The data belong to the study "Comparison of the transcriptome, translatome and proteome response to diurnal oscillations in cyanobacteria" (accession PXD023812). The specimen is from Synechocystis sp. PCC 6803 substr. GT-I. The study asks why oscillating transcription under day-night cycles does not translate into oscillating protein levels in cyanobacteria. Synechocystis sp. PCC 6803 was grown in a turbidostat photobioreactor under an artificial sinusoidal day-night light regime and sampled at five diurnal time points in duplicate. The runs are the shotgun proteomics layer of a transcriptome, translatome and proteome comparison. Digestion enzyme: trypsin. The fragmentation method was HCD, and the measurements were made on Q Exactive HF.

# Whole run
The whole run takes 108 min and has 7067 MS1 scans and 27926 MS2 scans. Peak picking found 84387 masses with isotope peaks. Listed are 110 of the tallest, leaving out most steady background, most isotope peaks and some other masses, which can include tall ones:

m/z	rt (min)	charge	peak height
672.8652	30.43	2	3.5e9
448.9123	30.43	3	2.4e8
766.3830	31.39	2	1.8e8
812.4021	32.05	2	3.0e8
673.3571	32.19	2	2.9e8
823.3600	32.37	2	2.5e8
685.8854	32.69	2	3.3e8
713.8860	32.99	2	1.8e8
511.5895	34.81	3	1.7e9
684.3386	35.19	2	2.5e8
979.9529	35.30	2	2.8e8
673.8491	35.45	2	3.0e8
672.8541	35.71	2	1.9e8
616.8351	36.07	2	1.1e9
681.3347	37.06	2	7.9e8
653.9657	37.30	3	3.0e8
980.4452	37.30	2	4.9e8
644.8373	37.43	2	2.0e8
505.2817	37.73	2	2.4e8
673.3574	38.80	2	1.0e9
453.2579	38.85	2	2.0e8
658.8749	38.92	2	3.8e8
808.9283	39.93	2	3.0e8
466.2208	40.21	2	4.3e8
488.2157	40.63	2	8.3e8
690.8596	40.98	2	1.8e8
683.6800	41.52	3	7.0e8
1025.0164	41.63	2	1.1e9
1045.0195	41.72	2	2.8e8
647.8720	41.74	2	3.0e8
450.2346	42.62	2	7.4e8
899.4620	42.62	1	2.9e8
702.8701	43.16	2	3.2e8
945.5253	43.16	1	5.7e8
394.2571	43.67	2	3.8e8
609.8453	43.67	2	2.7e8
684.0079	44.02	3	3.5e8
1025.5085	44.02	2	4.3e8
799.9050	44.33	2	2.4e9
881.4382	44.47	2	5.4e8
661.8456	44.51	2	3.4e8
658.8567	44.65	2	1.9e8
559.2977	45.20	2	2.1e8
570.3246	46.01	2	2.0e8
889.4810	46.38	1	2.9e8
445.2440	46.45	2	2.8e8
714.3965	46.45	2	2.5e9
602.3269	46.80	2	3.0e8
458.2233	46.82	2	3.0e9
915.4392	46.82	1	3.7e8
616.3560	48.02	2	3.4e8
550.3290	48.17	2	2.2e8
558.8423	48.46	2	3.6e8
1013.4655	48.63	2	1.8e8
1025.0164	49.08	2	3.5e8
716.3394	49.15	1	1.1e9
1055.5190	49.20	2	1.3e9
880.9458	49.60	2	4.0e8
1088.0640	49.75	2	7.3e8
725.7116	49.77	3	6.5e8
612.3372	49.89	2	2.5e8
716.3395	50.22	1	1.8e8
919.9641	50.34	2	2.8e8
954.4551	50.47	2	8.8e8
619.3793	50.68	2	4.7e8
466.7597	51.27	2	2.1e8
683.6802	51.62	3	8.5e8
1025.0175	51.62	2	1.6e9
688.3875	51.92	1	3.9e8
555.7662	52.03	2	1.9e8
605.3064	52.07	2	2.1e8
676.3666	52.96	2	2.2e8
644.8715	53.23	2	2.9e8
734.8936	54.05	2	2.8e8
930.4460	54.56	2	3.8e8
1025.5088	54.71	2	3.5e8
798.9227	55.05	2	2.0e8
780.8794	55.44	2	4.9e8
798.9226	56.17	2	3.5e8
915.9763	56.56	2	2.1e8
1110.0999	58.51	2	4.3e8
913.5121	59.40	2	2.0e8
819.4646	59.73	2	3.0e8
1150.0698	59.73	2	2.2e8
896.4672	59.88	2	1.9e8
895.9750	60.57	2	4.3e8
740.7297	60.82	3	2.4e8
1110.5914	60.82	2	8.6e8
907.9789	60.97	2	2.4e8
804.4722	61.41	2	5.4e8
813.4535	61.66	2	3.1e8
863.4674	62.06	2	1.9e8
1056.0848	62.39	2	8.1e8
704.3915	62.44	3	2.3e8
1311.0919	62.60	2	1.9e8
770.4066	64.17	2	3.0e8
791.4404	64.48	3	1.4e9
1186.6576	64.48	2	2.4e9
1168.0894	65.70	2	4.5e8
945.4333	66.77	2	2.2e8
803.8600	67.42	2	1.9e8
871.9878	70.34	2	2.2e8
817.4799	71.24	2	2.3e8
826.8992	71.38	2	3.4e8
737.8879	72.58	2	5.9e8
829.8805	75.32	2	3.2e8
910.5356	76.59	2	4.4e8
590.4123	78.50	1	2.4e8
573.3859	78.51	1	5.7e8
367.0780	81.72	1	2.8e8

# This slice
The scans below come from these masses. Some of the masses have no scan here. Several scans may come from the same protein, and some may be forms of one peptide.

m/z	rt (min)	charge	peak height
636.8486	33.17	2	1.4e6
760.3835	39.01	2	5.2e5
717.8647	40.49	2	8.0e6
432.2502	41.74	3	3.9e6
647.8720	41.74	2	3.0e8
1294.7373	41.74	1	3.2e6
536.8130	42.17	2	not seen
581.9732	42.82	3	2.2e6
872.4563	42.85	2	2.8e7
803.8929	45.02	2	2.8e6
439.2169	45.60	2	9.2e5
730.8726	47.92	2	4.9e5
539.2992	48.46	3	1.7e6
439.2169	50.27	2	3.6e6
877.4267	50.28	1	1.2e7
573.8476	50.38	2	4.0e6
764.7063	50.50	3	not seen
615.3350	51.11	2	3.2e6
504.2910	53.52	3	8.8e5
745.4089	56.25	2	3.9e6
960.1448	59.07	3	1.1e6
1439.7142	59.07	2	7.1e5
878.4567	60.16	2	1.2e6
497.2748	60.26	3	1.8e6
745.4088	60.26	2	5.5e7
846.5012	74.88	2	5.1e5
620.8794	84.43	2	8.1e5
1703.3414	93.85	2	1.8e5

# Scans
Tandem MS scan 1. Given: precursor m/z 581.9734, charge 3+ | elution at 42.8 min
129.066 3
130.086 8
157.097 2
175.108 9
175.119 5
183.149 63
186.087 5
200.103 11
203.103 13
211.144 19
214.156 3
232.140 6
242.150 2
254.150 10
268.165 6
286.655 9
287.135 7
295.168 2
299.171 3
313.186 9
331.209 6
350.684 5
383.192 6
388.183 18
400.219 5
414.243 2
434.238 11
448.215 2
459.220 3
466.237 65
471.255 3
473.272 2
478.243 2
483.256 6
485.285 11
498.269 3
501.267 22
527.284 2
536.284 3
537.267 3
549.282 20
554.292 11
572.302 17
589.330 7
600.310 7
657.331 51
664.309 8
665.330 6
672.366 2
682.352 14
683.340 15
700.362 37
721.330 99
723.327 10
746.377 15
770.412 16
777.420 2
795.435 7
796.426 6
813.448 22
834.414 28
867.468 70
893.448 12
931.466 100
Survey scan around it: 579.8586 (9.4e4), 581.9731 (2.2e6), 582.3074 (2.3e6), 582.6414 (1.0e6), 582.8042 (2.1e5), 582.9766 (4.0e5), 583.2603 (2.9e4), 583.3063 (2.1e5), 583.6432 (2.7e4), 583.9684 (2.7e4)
Peptide call: TTGQIAQIPIGDAM[+15.9949]VGR, probability 99%
From: ATP synthase subunit alpha (atpA, P27179)
Ions assigned: y1 +R 175.119; y2 +G 232.140; y3 +V 331.209; y4 +M[+15.9949] 478.243; y5 +A 549.282; y6 +D 664.309; y7 +G 721.330; y8 +I 834.414; y9 +P 931.466; y9^2 466.237; b2 +TT 203.103; b4 +GQ 388.183; b5 +I 501.267; b6 +A 572.302; b7 +Q 700.362; b8 +I 813.448; y4-CH4SO 414.243; y5-CH4SO 485.285; y6-CH4SO 600.310; y7-CH4SO 657.331; y8-CH4SO 770.412; y9-CH4SO 867.468; y9-CH4SO^2 434.238; b5-H2O 483.256; b6-H2O 554.292; b7-H2O 682.352; b7-NH3 683.340; b8-H2O 795.435; b8-NH3 796.426; a2 175.108; a5 473.272; a7 672.366; internal-VG 157.097; internal-IP-CO 183.149; internal-GQ 186.087; internal-AQ 200.103; internal-IP 211.144; internal-QI-CO 214.156; internal-QI 242.150; internal-PIG 268.165; internal-TGQ 287.135; internal-GQI 299.171; internal-QIA 313.186; internal-PIGD 383.192; internal-TGQI 400.219

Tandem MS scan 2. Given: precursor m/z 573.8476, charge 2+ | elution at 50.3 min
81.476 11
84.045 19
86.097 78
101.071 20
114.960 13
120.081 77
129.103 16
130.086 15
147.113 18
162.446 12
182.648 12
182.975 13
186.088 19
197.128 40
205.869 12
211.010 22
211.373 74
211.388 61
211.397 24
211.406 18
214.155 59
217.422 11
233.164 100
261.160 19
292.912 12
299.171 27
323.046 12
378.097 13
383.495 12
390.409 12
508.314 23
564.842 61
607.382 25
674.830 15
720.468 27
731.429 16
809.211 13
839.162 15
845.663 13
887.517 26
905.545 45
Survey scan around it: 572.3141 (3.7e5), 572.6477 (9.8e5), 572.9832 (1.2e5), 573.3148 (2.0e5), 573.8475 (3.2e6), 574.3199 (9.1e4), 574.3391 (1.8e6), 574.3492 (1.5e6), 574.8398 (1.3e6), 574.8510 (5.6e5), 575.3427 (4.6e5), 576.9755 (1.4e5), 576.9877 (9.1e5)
Peptide call: QLGQLVTFIK, probability 99%
From: CheY subfamily (slr2024, P73243)
Ions assigned: y1 +K 147.113; y4 +TFI 508.314; y5 +V 607.382; y6 +L 720.468; y8 +GQ 905.545; b3 +QLG 299.171; y1-H2O 129.103; y1-NH3 130.086; a1 101.071; a2 214.155; p-H2O^2 564.842; internal-GQ 186.088; internal-FI-CO 233.164; internal-FI 261.160; Imm-Q-NH3 84.045; Imm-L/I 86.097; Imm-F 120.081

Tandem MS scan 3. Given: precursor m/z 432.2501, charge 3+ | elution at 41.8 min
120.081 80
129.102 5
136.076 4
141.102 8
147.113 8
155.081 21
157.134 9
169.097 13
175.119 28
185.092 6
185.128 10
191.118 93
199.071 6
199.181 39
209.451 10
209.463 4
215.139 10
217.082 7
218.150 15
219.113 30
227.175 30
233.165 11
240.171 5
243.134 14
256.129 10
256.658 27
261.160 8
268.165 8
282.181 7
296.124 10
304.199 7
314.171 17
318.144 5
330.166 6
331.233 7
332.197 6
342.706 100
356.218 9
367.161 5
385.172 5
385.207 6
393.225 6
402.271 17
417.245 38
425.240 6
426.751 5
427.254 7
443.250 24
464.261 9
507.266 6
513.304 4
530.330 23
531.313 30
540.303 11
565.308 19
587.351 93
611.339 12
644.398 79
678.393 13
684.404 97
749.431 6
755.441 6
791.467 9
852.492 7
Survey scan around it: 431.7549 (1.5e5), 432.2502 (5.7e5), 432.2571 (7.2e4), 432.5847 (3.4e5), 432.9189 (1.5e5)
Peptide call: LLESPAPGIIER, probability 99%
From: ATP synthase subunit alpha (atpA, P27179)
Ions assigned: y1 +R 175.119; y3 +IE 417.245; y4 +I 530.330; y5 +G 587.351; y6 +P 684.404; y6^2 342.706; y7 +A 755.441; y8 +P 852.492; y8^2 426.751; b2 +LL 227.175; b3 +E 356.218; b4 +S 443.250; b5 +P 540.303; b6 +A 611.339; y4-NH3 513.304; b4-H2O 425.240; a2 199.181; internal-PA-CO 141.102; internal-PG 155.081; internal-PA 169.097; internal-SP 185.092; internal-ES-H2O 199.071; internal-LE-CO 215.139; internal-ES 217.082; internal-LE 243.134; internal-SPA 256.129; internal-PGI 268.165; internal-LES 330.166; internal-ESPA 385.172
Looks chimeric with: LAITAAFR/2 at m/z 431.76, with b2 185.128; y3 393.225; y4 464.261; y5 565.308; y6 678.393; y7 749.431

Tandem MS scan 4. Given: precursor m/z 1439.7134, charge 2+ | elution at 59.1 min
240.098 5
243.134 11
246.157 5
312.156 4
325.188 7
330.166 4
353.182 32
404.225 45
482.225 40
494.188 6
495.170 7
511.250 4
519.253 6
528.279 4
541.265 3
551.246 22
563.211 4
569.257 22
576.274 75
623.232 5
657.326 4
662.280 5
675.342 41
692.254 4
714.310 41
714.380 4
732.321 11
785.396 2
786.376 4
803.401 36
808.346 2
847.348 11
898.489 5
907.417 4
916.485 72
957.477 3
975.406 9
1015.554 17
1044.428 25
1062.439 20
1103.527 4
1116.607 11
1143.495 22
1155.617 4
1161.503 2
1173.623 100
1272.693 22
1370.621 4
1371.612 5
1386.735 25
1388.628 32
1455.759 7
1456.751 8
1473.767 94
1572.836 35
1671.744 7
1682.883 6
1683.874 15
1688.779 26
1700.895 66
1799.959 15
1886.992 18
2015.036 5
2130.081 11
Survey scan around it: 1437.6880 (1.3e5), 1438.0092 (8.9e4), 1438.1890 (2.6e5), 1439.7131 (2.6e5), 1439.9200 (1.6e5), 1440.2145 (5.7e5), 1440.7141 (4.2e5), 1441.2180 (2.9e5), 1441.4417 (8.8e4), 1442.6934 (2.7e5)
Peptide call: QQIESYDQSVQVSNVGTVLQVGDGTAR, probability 99%
From: ATP synthase subunit alpha (atpA, P27179)
Ions assigned: y2 +AR 246.157; y4 +GT 404.225; y5 +D 519.253; y6 +G 576.274; y7 +V 675.342; y8 +Q 803.401; y9 +L 916.485; y10 +V 1015.554; y11 +T 1116.607; y12 +G 1173.623; y13 +V 1272.693; y14 +N 1386.735; y15 +S 1473.767; y16 +V 1572.836; y17 +Q 1700.895; y18 +V 1799.959; y19 +S 1886.992; y20 +Q 2015.036; y21 +D 2130.081; y7-H2O 657.326; y8-H2O 785.396; y8-NH3 786.376; y12-H2O 1155.617; y15-H2O 1455.759; y15-NH3 1456.751; y17-H2O 1682.883; y17-NH3 1683.874; b2-NH3 240.098; b3-NH3 353.182; b4-NH3 482.225; b5-NH3 569.257; b6-NH3 732.321; b7-NH3 847.348; b8-NH3 975.406; b9-NH3 1062.439; b10-NH3 1161.503; b12-NH3 1388.628; b15-NH3 1688.779; internal-IE 243.134; internal-IES-H2O 312.156; internal-IES 330.166; internal-SYDQ 494.188; internal-ESYD 495.170

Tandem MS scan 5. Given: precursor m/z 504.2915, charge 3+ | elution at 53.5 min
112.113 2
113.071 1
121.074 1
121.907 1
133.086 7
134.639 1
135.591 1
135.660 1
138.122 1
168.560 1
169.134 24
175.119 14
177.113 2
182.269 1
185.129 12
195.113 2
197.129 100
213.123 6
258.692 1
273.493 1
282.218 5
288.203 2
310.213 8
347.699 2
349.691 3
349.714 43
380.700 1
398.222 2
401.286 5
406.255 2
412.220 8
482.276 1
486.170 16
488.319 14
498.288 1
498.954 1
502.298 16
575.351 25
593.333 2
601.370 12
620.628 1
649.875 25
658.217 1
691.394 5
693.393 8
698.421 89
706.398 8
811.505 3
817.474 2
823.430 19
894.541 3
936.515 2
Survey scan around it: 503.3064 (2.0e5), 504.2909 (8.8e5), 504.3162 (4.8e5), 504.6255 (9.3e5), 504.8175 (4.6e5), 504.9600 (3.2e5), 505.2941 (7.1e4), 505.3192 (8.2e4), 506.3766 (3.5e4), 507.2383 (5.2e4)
Peptide call: [+26.0157]-VSIRPDEISSIIR, probability 80%
From: ATP synthase subunit alpha (atpA, P27179), if the peptide is right
Ions assigned: y1 +R 175.119; y2 +I 288.203; y3 +I 401.286; y4 +S 488.319; y5 +S 575.351; y7 +EI 817.474; y10^2 +RPD 593.333; y11^2 +I 649.875; y12^2 +S 693.393; b2 +[+26.0157]-VS 213.123; b6^2 347.699; b7 +E 823.430; b7^2 412.220; b8 +I 936.515; b2-H2O 195.113; a2 185.129; p-H2O^3 498.288; internal-IRPD 482.276

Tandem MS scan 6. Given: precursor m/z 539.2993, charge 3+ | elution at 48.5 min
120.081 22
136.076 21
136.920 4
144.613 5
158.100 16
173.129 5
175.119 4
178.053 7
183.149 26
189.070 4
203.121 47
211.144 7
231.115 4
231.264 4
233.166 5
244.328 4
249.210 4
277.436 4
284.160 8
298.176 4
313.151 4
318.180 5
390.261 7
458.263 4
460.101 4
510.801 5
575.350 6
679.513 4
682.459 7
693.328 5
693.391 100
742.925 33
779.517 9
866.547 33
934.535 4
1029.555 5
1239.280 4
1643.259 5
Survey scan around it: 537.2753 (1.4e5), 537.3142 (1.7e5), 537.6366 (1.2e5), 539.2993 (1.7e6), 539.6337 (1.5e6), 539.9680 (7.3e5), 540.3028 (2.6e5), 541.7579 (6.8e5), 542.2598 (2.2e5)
Peptide call: MVSIRPDEISSIIR, probability 90%
From: ATP synthase subunit alpha (atpA, P27179)
Ions assigned: y1 +R 175.119; y5 575.350; y9 1029.555; y12^2 +SIR 693.391; y13^2 +V 742.925; b2 +MV 231.115; a2 203.121

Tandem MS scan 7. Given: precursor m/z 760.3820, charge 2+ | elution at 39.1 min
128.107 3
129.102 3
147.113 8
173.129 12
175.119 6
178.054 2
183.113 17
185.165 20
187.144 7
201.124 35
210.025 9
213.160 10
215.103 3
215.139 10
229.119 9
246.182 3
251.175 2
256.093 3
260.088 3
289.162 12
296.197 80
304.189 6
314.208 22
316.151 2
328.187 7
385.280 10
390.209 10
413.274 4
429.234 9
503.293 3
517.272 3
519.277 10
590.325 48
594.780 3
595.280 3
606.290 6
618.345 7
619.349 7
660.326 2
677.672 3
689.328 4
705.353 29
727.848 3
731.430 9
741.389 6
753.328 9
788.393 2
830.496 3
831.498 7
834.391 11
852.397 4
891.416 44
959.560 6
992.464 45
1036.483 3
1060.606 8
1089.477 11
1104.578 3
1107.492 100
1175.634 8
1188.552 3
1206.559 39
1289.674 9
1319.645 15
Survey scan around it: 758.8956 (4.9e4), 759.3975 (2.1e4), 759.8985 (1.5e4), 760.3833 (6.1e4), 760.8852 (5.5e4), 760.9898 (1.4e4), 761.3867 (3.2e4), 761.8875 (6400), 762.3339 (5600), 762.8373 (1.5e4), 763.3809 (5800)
Peptide call: VTLVDTGEN[+0.9840]SLTGGR, probability 99%
From: Alpha-D-glucose-1-phosphate cytidylyltransferase (rfbF, P72885)
Ions assigned: y1 +R 175.119; y3 +GG 289.162; y4 +T 390.209; y5 +L 503.293; y6 +S 590.325; y7 +N[+0.9840] 705.353; y8 +E 834.391; y9 +G 891.416; y10 +T 992.464; y11 +D 1107.492; y12 +V 1206.559; y13 +L 1319.645; y13^2 660.326; b2 +VT 201.124; b3 +L 314.208; b4 +V 413.274; y11-H2O 1089.477; y12-H2O 1188.552; y12-H2O^2 594.780; b2-H2O 183.113; b3-H2O 296.197; a2 173.129; a4 385.280; internal-LV-CO 185.165; internal-TL-CO 187.144; internal-LV 213.160; internal-VD 215.103; internal-TL 215.139; internal-VDT 316.151; internal-LVD 328.187; internal-TLVD 429.234; y12-H2O^2+i 595.280

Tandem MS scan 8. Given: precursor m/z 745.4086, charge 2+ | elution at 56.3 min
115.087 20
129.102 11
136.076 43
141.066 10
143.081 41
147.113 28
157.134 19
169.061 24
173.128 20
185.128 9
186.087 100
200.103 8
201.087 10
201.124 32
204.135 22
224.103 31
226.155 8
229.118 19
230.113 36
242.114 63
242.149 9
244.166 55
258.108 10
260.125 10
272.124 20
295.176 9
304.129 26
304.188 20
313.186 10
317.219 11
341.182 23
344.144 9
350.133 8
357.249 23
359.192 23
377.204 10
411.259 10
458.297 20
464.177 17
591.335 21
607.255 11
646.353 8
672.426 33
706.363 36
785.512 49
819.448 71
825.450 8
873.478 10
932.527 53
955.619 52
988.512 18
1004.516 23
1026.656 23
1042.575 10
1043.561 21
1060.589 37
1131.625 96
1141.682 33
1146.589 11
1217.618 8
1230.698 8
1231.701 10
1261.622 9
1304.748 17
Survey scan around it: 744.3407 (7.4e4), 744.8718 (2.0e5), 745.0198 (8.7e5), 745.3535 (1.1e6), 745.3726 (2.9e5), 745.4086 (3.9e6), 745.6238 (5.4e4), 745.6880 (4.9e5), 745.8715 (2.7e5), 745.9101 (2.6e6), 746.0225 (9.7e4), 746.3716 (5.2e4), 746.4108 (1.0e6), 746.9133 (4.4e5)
Peptide call: ASTVAQIIDTLTEK, probability 99%
From: ATP synthase subunit alpha (atpA, P27179)
Ions assigned: y1 +K 147.113; y3 +TE 377.204; y5 +TL 591.335; y6 +D 706.363; y7 +I 819.448; y8 +I 932.527; y9 +Q 1060.589; y10 +A 1131.625; y11 +V 1230.698; b3 +AST 260.125; b4 +V 359.192; y1-H2O 129.102; y9-H2O 1042.575; y9-NH3 1043.561; b2-H2O 141.066; b3-H2O 242.114; b4-H2O 341.182; internal-AQI 313.186; y11+i 1231.701

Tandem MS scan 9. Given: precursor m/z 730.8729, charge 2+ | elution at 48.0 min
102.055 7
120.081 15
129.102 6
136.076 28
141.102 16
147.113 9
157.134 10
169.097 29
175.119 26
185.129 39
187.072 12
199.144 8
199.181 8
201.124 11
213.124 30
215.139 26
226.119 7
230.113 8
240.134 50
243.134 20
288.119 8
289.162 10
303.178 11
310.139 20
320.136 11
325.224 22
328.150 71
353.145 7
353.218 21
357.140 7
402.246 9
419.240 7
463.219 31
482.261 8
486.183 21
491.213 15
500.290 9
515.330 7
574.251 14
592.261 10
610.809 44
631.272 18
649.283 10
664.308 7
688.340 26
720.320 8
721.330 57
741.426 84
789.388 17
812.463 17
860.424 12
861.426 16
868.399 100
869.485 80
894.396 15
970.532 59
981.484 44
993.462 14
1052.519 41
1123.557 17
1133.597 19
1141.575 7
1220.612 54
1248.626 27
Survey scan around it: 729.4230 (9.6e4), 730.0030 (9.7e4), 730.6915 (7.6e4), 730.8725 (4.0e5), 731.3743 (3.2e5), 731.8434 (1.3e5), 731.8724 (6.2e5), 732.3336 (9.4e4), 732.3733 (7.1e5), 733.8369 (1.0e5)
Peptide call: [+26.0157]-VSDYTGAPEILGGR, probability 85%
From: Bifunctional purine biosynthesis protein PurH (purH, P74741)
Ions assigned: y1 +R 175.119; y3 +GG 289.162; y4 +L 402.246; y5 +I 515.330; y7 +PE 741.426; y8 +A 812.463; y9 +G 869.485; y10 +T 970.532; y11 +Y 1133.597; y12 +D 1248.626; b2 +[+26.0157]-VS 213.124; b3 +D 328.150; b4 +Y 491.213; b5 +T 592.261; b6 +G 649.283; b7 +A 720.320; b3-H2O 310.139; b5-H2O 574.251; b6-H2O 631.272; a2 185.129; a4 463.219; internal-AP-CO 141.102; internal-AP 169.097; internal-EI-CO 215.139; internal-GAP 226.119; internal-TGA 230.113; internal-EI 243.134; Imm-E 102.055; Imm-Y 136.076

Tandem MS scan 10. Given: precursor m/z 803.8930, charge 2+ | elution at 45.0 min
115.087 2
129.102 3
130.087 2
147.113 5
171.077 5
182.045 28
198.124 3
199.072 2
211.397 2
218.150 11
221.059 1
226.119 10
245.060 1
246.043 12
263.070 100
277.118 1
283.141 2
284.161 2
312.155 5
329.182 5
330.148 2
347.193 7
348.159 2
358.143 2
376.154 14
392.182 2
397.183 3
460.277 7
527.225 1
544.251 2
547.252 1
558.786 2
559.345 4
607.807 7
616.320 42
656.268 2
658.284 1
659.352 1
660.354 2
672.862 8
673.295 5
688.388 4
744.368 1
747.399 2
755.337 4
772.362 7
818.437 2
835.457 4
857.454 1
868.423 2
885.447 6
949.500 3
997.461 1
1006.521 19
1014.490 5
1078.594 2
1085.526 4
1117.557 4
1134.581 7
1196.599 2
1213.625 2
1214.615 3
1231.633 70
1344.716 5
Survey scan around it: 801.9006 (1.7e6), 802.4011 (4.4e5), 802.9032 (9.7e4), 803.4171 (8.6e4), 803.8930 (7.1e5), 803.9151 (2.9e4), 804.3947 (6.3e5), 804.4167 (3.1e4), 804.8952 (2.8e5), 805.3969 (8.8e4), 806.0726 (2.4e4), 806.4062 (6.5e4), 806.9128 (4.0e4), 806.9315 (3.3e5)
Peptide call: DM[+15.9949]LPQGNFEVIEAK, probability 99%
From: CheY subfamily (slr2024, P73243)
Ions assigned: y1 +K 147.113; y2 +A 218.150; y3 +E 347.193; y4 +I 460.277; y5 +V 559.345; y6 +E 688.388; y7 +F 835.457; y8 +N 949.500; y9 +G 1006.521; y10 +Q 1134.581; y11 +P 1231.633; y11^2 616.320; y12 +L 1344.716; y12^2 672.862; b2 +DM[+15.9949] 263.070; b3 +L 376.154; b6 +PQG 658.284; y1-H2O 129.102; y1-NH3 130.087; y3-H2O 329.182; y7-NH3 818.437; y10-NH3 1117.557; y10-H2O^2 558.786; y11-H2O 1213.625; y11-NH3 1214.615; y11-NH3^2 607.807; b2-CH4SO 199.072; b2-H2O 245.060; b3-CH4SO 312.155; b3-H2O 358.143; b11-CH4SO 1196.599; a3 348.159; internal-PQ-CO 198.124; internal-PQ 226.119; internal-FE 277.118; internal-PQG 283.141; internal-PQGN 397.183; internal-PQGNF 544.251; internal-PQGNFE 673.295

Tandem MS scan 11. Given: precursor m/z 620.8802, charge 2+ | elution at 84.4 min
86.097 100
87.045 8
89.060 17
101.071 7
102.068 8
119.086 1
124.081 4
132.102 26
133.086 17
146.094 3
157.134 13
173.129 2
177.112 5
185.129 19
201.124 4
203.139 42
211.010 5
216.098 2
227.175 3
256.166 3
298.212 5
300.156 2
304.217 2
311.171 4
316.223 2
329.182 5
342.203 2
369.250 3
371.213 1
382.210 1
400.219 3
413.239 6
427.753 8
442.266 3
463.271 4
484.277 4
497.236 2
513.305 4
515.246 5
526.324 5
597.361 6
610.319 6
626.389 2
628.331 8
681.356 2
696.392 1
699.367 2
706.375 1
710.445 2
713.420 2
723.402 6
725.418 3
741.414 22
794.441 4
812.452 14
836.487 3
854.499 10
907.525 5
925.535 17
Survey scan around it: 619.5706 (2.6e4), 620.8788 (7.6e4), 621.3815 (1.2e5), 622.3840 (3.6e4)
Peptide call: LSQLADILAIAL, probability 99%
From: Slr0458 protein (slr0458, P74697)
Ions assigned: y1 +L 132.102; y2 +A 203.139; y3 +I 316.223; b2 +LS 201.124; b3 +Q 329.182; b4 +L 442.266; b5 +A 513.305; b6 +D 628.331; b7 +I 741.414; b8 +L 854.499; b9 +A 925.535; y2-H2O 185.129; y3-H2O 298.212; y4-H2O 369.250; y7-H2O 710.445; b3-H2O 311.171; b6-H2O 610.319; b7-H2O 723.402; b8-H2O 836.487; b9-H2O 907.525; a2 173.129; a7 713.420; internal-SQ 216.098; internal-IL 227.175; internal-AIA 256.166; internal-LAD 300.156; internal-DIL 342.203; internal-SQLA 400.219; internal-LADI 413.239; Imm-L/I 86.097; Imm-Q 101.071

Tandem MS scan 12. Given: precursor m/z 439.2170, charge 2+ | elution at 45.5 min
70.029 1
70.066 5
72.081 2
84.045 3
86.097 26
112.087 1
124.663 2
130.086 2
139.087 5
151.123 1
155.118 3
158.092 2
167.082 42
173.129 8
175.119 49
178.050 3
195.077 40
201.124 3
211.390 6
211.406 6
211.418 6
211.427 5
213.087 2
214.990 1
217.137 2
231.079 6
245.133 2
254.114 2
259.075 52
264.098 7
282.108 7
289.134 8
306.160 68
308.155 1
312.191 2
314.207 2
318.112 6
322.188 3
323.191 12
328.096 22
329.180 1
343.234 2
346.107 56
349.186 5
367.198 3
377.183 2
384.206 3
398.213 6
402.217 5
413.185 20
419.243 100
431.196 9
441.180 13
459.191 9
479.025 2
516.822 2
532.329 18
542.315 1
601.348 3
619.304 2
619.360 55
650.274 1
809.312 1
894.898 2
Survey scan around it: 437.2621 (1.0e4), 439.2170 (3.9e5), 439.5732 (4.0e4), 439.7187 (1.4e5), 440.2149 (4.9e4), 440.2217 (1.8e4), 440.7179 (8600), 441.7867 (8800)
Peptide call: [-17.0265]-QM[+15.9949]SLLMR, probability 99%
From: ATP synthase subunit alpha (atpA, P27179)
Ions assigned: y1 +R 175.119; y2 +M 306.160; y3 +L 419.243; y4 +L 532.329; y5 +S 619.360; b2 +[-17.0265]-QM[+15.9949] 259.075; b3 +S 346.107; b4 +L 459.191; y1-NH3 158.092; y2-NH3 289.134; y3-NH3 402.217; y5-H2O 601.348; b2-CH4SO 195.077; b3-CH4SO 282.108; b3-H2O 328.096; b4-H2O 441.180; a1 84.045; a2 231.079; a3 318.112; a4 431.196; internal-SL-CO 173.129; internal-SL 201.124; internal-LM-CO 217.137; internal-LM 245.133; internal-SLL 314.207; Imm-L/I 86.097; Imm-R-NH3 112.087

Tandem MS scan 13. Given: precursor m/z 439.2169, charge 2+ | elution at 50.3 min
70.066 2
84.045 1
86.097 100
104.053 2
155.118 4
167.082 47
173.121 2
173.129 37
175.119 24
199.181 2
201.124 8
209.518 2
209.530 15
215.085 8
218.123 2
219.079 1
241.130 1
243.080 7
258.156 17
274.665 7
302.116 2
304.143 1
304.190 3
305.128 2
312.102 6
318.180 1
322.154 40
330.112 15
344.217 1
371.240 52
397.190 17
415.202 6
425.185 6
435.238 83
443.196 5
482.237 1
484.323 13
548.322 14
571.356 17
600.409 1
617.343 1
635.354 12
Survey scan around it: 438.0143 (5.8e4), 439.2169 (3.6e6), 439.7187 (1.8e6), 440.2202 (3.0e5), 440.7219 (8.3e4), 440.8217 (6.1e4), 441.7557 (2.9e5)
Peptide call: [-17.0265]-QMSLLM[+15.9949]R, probability 99%
From: ATP synthase subunit alpha (atpA, P27179)
Ions assigned: y1 +R 175.119; y2 +M[+15.9949] 322.154; y3 +L 435.238; y4 +L 548.322; y4^2 274.665; y5 +S 635.354; y5^2 318.180; b2 +[-17.0265]-QM 243.080; b3 +S 330.112; b4 +L 443.196; y2-CH4SO 258.156; y2-H2O 304.143; y2-NH3 305.128; y3-CH4SO 371.240; y4-CH4SO 484.323; y5-CH4SO 571.356; y5-H2O 617.343; b3-H2O 312.102; b4-H2O 425.185; a1 84.045; a2 215.085; a3 302.116; a4 415.202; internal-SL-CO 173.129; internal-SL 201.124; internal-MS 219.079; Imm-L/I 86.097; Imm-M 104.053

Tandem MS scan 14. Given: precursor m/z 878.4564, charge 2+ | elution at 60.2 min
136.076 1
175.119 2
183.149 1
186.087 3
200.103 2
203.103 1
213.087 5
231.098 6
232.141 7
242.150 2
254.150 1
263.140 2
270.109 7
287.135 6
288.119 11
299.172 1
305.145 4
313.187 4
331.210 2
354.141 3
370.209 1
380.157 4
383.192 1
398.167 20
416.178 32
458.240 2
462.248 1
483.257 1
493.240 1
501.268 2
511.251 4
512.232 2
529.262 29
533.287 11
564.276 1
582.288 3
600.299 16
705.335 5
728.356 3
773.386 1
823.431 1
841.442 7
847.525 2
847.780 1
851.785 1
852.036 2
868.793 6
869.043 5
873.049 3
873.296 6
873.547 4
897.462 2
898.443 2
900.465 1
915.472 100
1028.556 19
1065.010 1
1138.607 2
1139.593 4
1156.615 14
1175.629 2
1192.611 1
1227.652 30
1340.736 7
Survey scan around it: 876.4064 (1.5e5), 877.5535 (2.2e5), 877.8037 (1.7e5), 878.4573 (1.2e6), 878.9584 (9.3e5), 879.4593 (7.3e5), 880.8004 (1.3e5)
Peptide call: T[+27.9949]TGQIAQIPIGDAMVGR, probability 35%; TT[+27.9949]GQIAQIPIGDAMVGR, probability 35%; [+27.9949]-TTGQIAQIPIGDAMVGR, probability 15%
Same sequence; the site is what is uncertain.
From: ATP synthase subunit alpha (atpA, P27179)
Ions assigned (top candidate): y1 +R 175.119; y2 +G 232.141; y3 +V 331.210; y4 +M 462.248; y5 +A 533.287; y7 +GD 705.335; y9 +PI 915.472; y9^2 458.240; y10 +I 1028.556; y11 +Q 1156.615; y12 +A 1227.652; y13 +I 1340.736; b2 +T[+27.9949]T 231.098; b3 +G 288.119; b4 +Q 416.178; b5 +I 529.262; b6 +A 600.299; b7 +Q 728.356; b8 +I 841.442; y9-H2O 897.462; y9-NH3 898.443; y11-H2O 1138.607; y11-NH3 1139.593; b2-H2O 213.087; b3-H2O 270.109; b4-H2O 398.167; b5-H2O 511.251; b5-NH3 512.232; b6-H2O 582.288; b8-H2O 823.431; a2 203.103; a5 501.268; internal-GQ 186.087; internal-AQ 200.103; internal-QI 242.150; internal-TGQ 287.135; internal-GQI 299.172; internal-QIA 313.187; internal-GQIA 370.209; internal-PIGD 383.192

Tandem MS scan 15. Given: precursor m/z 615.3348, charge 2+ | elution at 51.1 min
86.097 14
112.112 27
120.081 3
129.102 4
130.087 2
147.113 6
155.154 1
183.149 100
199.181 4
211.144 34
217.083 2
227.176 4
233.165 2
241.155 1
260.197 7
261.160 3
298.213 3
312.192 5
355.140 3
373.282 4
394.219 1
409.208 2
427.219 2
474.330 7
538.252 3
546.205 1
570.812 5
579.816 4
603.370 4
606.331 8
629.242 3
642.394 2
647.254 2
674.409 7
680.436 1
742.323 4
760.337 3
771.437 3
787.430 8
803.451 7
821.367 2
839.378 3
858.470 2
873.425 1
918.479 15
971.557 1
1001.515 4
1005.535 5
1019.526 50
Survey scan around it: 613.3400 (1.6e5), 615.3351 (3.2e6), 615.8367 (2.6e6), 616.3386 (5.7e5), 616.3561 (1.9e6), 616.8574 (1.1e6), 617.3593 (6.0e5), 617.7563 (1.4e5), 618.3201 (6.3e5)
Peptide call: [+26.0157]-ALTDEAETLLK, probability 45%
From: ATP synthase subunit alpha (atpA, P27179), if the peptide is right
Ions assigned: y1 +K 147.113; y2 +L 260.197; y3 +L 373.282; y4 +T 474.330; y5 +E 603.370; y6 +A 674.409; y7 +E 803.451; y8 +D 918.479; y9 +T 1019.526; b2 +[+26.0157]-AL 211.144; b3 +T 312.192; b4 +D 427.219; y1-H2O 129.102; y1-NH3 130.087; y9-H2O 1001.515; b4-H2O 409.208; b5-H2O 538.252; b8-H2O 839.378; a2 183.149; p-H2O^2 606.331; internal-LL-CO 199.181; internal-TD 217.083; internal-LL 227.176; Imm-L/I 86.097

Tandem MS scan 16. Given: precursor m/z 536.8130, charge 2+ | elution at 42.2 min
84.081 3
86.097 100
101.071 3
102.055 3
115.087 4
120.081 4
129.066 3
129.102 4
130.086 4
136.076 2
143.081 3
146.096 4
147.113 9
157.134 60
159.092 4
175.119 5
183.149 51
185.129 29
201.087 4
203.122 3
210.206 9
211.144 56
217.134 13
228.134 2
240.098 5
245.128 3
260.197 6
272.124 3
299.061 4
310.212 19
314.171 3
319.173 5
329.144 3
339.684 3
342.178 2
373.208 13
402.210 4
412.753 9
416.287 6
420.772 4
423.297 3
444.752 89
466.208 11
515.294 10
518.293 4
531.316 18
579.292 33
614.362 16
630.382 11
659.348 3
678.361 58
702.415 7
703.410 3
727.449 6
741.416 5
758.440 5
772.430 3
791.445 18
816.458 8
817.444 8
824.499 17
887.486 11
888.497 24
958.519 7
Peptide call: AIPLVLM[+15.9949]SGR, probability 99%
From: CheY subfamily (slr2024, P73243)
Ions assigned: y1 +R 175.119; y3 +SG 319.173; y4 +M[+15.9949] 466.208; y5 +L 579.292; y6 +V 678.361; y6^2 339.684; y7 +L 791.445; y8 +P 888.497; y8^2 444.752; b2 +AI 185.129; y4-CH4SO 402.210; y5-CH4SO 515.294; y6-CH4SO 614.362; y7-CH4SO 727.449; y8-CH4SO 824.499; y8-CH4SO^2 412.753; a2 157.134; internal-IP-CO 183.149; internal-IP 211.144; internal-PLV 310.212; internal-IPLV 423.297; Imm-L/I 86.097

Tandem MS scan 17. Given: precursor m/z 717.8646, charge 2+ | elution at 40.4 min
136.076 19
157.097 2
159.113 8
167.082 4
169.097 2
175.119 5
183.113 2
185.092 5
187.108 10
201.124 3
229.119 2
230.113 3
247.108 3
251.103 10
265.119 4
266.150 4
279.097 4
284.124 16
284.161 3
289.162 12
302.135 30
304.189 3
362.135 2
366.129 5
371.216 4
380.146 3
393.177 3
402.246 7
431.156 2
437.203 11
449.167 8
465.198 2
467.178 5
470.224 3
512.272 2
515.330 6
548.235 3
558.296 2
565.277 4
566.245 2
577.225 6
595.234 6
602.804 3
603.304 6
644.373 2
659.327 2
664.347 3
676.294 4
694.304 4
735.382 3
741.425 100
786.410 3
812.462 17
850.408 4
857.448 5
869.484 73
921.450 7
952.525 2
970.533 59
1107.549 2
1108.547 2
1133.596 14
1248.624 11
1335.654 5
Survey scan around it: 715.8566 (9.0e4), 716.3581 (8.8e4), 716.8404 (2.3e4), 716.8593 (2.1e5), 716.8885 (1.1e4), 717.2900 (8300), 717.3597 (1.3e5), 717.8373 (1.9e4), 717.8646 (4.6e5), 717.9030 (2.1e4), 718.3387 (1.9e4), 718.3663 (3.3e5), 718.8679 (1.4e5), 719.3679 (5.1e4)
Relative to scan 9, this peptide measures about 26.02 Da lighter. The peaks in common include scan 9's y4, y5, y7, y8, y9, y10, y11 and y12. Shifted by that mass: that scan's b2 to 187.108, b3 to 302.135, b4 to 465.198, b5 to 566.245, b7 to 694.304.
Peptide call: VSDYTGAPEILGGR, probability 99%
From: Bifunctional purine biosynthesis protein PurH (purH, P74741)
Ions assigned: y1 +R 175.119; y3 +GG 289.162; y4 +L 402.246; y5 +I 515.330; y6 +E 644.373; y7 +P 741.425; y7^2 371.216; y8 +A 812.462; y9 +G 869.484; y10 +T 970.533; y11 +Y 1133.596; y12 +D 1248.624; y13 +S 1335.654; b2 +VS 187.108; b3 +D 302.135; b4 +Y 465.198; b5 +T 566.245; b7 +GA 694.304; y10-H2O 952.525; y11-H2O^2 558.296; y13-H2O^2 659.327; b2-H2O 169.097; b3-H2O 284.124; b5-H2O 548.235; b7-H2O 676.294; a2 159.113; a4 437.203; internal-TGA 230.113; internal-YT-H2O 247.108; internal-DY-CO 251.103; internal-YT 265.119; internal-DY 279.097; internal-DYT-H2O 362.135; internal-SDY 366.129; internal-DYT 380.146; internal-YTGA 393.177; internal-SDYT 467.178; Imm-Y 136.076

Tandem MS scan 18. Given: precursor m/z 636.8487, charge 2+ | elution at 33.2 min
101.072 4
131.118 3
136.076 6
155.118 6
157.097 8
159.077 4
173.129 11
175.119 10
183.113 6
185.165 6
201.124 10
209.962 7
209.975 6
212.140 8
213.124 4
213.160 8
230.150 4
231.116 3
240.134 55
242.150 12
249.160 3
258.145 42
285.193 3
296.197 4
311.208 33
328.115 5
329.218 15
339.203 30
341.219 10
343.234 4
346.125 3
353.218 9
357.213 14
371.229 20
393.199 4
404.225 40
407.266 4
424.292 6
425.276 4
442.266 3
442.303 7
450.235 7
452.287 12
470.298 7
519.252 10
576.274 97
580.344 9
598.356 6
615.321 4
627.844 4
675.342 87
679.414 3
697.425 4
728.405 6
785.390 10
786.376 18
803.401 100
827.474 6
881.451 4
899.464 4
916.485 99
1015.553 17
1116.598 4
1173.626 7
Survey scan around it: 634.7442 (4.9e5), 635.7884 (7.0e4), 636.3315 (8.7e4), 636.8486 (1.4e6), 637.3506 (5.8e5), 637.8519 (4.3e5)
Relative to scan 4, this peptide measures about 1605.73 Da lighter. Recurring here: that scan's y5, y6, y7, y8, y9, y10, y11 and y12.
Peptide call: VGTVLQVGDGTAR, probability 99%
From: ATP synthase subunit alpha (atpA, P27179)
Ions assigned: y1 +R 175.119; y4 +GTA 404.225; y5 +D 519.252; y6 +G 576.274; y7 +V 675.342; y8 +Q 803.401; y9 +L 916.485; y10 +V 1015.553; y11 +T 1116.598; y12 +G 1173.626; b2 +VG 157.097; b3 +T 258.145; b4 +V 357.213; b5 +L 470.298; b6 +Q 598.356; b7 +V 697.425; y8-H2O 785.390; y8-NH3 786.376; y8-H2O^2 393.199; y9-NH3 899.464; y9-NH3^2 450.235; b3-H2O 240.134; b4-H2O 339.203; b5-H2O 452.287; b6-H2O 580.344; b7-H2O 679.414; a3 230.150; a4 329.218; a5 442.303; p-H2O^2 627.844; internal-GT 159.077; internal-TV-CO 173.129; internal-TV-H2O 183.113; internal-VL-CO 185.165; internal-TV 201.124; internal-VL 213.160; internal-LQ 242.150; internal-VLQ 341.219; internal-GTVL 371.229; internal-TVLQ 442.266; Imm-Q 101.072

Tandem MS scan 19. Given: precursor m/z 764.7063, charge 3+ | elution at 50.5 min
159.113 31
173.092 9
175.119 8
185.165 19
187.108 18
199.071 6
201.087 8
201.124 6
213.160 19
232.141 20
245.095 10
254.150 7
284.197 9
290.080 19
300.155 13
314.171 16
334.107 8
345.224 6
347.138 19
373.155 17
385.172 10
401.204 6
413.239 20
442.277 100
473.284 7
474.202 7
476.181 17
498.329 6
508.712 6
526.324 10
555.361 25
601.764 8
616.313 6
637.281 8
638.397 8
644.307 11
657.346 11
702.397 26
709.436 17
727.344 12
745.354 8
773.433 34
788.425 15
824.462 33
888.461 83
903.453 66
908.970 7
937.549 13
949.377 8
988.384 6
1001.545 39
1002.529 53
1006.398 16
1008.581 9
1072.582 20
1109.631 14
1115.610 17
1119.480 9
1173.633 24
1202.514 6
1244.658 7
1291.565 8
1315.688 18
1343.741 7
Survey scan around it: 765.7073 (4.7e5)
Peptide call: SVC[+57.0215]EPM[+15.9949]QTGITAIDAM[+15.9949]IPIGR, probability 99%
From: ATP synthase subunit alpha (atpA, P27179)
Ions assigned: y1 +R 175.119; y2 +G 232.141; y3 +I 345.224; y4 +P 442.277; y5 +I 555.361; y6 +M[+15.9949] 702.397; y7 +A 773.433; y8 +D 888.461; y9 +I 1001.545; y10 +A 1072.582; y11 +T 1173.633; y13 +GI 1343.741; y17^2 908.970; b2 +SV 187.108; b3 +C[+57.0215] 347.138; b4 +E 476.181; b8 949.377; b9 +G 1006.398; b10 +I 1119.480; b12 +TA 1291.565; y6-CH4SO 638.397; y7-CH4SO 709.436; y8-CH4SO 824.462; y9-CH4SO 937.549; y10-CH4SO 1008.581; y11-CH4SO 1109.631; b9-H2O 988.384; b11-H2O 1202.514; a2 159.113; internal-TA 173.092; internal-PM[+15.9949] 245.095; internal-C[+57.0215]E 290.080; internal-AID 300.155; internal-DAM[+15.9949] 334.107; internal-PM[+15.9949]Q 373.155; internal-TAID 401.204; internal-PM[+15.9949]QT 474.202; internal-PM[+15.9949]QTGI 644.307

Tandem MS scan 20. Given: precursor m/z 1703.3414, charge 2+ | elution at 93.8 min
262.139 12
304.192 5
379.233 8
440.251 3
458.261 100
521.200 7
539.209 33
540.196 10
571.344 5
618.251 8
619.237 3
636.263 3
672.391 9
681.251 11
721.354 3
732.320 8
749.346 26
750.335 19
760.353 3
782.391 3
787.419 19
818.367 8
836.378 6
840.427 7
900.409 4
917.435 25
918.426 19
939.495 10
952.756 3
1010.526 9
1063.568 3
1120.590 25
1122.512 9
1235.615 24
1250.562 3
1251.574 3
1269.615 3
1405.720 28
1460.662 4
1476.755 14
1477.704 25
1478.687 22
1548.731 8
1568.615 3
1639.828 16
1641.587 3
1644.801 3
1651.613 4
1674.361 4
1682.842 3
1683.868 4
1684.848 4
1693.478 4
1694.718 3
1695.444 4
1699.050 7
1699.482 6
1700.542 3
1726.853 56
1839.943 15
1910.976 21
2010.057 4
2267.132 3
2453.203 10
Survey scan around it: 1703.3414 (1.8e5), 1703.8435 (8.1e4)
Peptide call: QPEN[+0.9840]SPLSVWEQVAISYAGLN[+0.9840]GYIDTIPVDK, probability 90%; Q[+0.9840]PENSPLSVWEQVAISYAGLN[+0.9840]GYIDTIPVDK, probability 5%
Same sequence; the site is what is uncertain.
From: ATP synthase subunit alpha (atpA, P27179)
Ions assigned (top candidate): y2 +DK 262.139; y4 +PV 458.261; y5 +I 571.344; y6 +T 672.391; y7 +D 787.419; y9 +YI 1063.568; y10 +G 1120.590; y11 +N[+0.9840] 1235.615; y13 +GL 1405.720; y14 +A 1476.755; y15 +Y 1639.828; y16 +S 1726.853; y17 +I 1839.943; y18 +A 1910.976; y19 +V 2010.057; y21 +EQ 2267.132; y22 +W 2453.203; y4-H2O 440.251; b5-H2O 539.209; b5-NH3 540.196; b6-H2O 636.263; b7-H2O 749.346; b7-NH3 750.335; b8-H2O 836.378; b10-NH3 1122.512; b11-H2O 1250.562; b13-H2O 1477.704; b13-NH3 1478.687; b14-H2O 1548.731; b11-H2O+i 1251.574

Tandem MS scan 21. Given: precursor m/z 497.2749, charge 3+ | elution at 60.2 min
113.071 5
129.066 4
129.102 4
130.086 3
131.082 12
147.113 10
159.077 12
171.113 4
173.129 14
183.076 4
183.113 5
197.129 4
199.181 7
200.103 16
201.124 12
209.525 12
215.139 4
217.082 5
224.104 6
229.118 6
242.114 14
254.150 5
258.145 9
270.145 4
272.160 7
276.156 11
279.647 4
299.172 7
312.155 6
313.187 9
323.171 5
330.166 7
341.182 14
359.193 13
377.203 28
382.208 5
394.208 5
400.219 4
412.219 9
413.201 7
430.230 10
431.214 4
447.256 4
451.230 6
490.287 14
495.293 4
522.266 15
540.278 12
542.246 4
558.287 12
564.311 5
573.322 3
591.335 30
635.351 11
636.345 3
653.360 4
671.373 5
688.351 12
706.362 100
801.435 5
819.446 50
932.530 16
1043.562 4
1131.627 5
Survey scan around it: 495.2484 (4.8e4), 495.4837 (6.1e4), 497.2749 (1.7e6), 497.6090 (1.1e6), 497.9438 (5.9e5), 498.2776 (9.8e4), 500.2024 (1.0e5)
Same neutral mass as scan 8, in a different charge state, but 4 min later. Shared peaks include that scan's b4, y1, y3, y5, y6, y7, y8 and y10.
Peptide call: ASTVAQIIDTLTEK, probability 99%
From: ATP synthase subunit alpha (atpA, P27179)
Ions assigned: y1 +K 147.113; y2 +E 276.156; y3 +T 377.203; y4 +L 490.287; y5 +T 591.335; y6 +D 706.362; y7 +I 819.446; y8 +I 932.530; y10 +AQ 1131.627; b2 +AS 159.077; b4 +TV 359.193; b5 +A 430.230; b6 +Q 558.287; b7 +I 671.373; y1-H2O 129.102; y1-NH3 130.086; y2-H2O 258.145; y5-H2O 573.322; y6-H2O 688.351; y7-H2O 801.435; y9-NH3 1043.562; b3-H2O 242.114; b4-H2O 341.182; b5-H2O 412.219; b6-H2O 540.278; b7-H2O 653.360; a2 131.082; internal-VA 171.113; internal-TV-CO 173.129; internal-TV-H2O 183.113; internal-TL-H2O 197.129; internal-AQ 200.103; internal-TV 201.124; internal-TL 215.139; internal-DT 217.082; internal-ID 229.118; internal-TVA-H2O 254.150; internal-TVA 272.160; internal-VAQ 299.172; internal-IDT-H2O 312.155; internal-AQI 313.187; internal-IDT 330.166; internal-TVAQ 400.219; internal-DTLT 431.214

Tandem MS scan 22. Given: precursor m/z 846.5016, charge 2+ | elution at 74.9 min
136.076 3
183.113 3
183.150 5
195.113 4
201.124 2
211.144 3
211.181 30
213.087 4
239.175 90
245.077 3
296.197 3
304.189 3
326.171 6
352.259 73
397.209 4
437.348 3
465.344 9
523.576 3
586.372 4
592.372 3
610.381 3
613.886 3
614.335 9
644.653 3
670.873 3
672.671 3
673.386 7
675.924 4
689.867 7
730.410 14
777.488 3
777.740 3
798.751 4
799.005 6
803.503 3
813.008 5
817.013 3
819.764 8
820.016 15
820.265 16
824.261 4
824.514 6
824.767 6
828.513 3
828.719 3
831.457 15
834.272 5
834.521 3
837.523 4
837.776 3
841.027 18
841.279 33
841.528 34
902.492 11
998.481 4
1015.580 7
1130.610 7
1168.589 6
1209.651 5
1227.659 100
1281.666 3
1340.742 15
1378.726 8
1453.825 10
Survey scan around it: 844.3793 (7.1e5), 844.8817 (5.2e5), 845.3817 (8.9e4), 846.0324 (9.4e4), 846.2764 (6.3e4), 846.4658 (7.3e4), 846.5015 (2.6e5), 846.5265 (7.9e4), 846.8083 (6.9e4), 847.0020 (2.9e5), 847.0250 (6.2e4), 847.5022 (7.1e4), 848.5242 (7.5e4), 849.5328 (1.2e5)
Peptide call: [+26.0157]-VLILPDLATGPSQTIK, probability 85%
From: Bifunctional purine biosynthesis protein PurH (purH, P74741)
Ions assigned: y6 673.386; y7 +G 730.410; y8 +T 831.457; y9 +A 902.492; y10 +L 1015.580; y11 +D 1130.610; y12 +P 1227.659; y12^2 614.335; y13 +L 1340.742; y13^2 670.873; y14 +I 1453.825; b2 +[+26.0157]-VL 239.175; b3 +I 352.259; b4 +L 465.344; y12-H2O 1209.651; a2 211.181; a4 437.348; internal-LP-CO 183.150; internal-LP 211.144; internal-PD 213.087; internal-LPD 326.171; internal-PDLA 397.209

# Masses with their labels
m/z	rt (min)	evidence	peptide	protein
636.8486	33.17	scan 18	VGTVLQVGDGTAR	atpA
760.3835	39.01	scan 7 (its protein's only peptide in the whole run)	VTLVDTGEN[+0.9840]SLTGGR	rfbF (rests on one peptide)
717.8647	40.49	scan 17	VSDYTGAPEILGGR	purH
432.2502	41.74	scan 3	LLESPAPGIIER	atpA
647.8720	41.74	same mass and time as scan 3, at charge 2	LLESPAPGIIER	atpA
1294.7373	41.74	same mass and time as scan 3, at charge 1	LLESPAPGIIER	atpA
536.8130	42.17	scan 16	AIPLVLM[+15.9949]SGR	CheY subfamily (P73243)
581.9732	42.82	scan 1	TTGQIAQIPIGDAM[+15.9949]VGR	atpA
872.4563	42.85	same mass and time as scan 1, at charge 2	TTGQIAQIPIGDAM[+15.9949]VGR	atpA
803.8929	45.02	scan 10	DM[+15.9949]LPQGNFEVIEAK	CheY subfamily (P73243)
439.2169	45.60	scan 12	[-17.0265]-QM[+15.9949]SLLMR	atpA
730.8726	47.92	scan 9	[+26.0157]-VSDYTGAPEILGGR	purH
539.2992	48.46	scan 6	MVSIRPDEISSIIR	atpA
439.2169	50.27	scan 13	[-17.0265]-QMSLLM[+15.9949]R	atpA
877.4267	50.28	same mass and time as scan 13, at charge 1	[-17.0265]-QMSLLM[+15.9949]R	atpA
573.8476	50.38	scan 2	QLGQLVTFIK	CheY subfamily (P73243)
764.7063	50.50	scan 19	SVC[+57.0215]EPM[+15.9949]QTGITAIDAM[+15.9949]IPIGR	atpA
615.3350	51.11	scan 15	[+26.0157]-ALTDEAETLLK (only a guess)	atpA, if the peptide is right
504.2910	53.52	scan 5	[+26.0157]-VSIRPDEISSIIR (uncertain)	atpA, if the peptide is right
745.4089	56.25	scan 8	ASTVAQIIDTLTEK	atpA
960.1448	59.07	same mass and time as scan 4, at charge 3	QQIESYDQSVQVSNVGTVLQVGDGTAR	atpA
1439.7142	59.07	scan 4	QQIESYDQSVQVSNVGTVLQVGDGTAR	atpA
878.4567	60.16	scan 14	T[+27.9949]TGQIAQIPIGDAMVGR (site uncertain)	atpA
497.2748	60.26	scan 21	ASTVAQIIDTLTEK	atpA
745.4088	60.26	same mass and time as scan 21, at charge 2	ASTVAQIIDTLTEK	atpA
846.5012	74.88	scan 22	[+26.0157]-VLILPDLATGPSQTIK	purH
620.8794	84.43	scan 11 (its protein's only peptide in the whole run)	LSQLADILAIAL	Slr0458 protein (P74697) (rests on one peptide)
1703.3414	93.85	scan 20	QPEN[+0.9840]SPLSVWEQVAISYAGLN[+0.9840]GYIDTIPVDK (site uncertain)	atpA

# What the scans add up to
- Scans 1, 3, 4, 6, 8, 12, 13, 14, 18, 19, 20 and 21: 9 peptides of ATP synthase subunit alpha (atpA, P27179). These scans cover residues 1-41, 91-107, 129-140, 142-162, 203-216, 273-279 and 423-453 of its 503 residues. Scans 5 and 15 may belong here too.
- Scans 2, 10 and 16: 3 peptides of CheY subfamily (slr2024, P73243). These scans cover residues 21-34, 77-86 and 167-176 of its 180 residues.
- Scans 9, 17 and 22: 2 peptides of Bifunctional purine biosynthesis protein PurH (purH, P74741). These scans cover residues 50-63 and 350-365 of its 511 residues.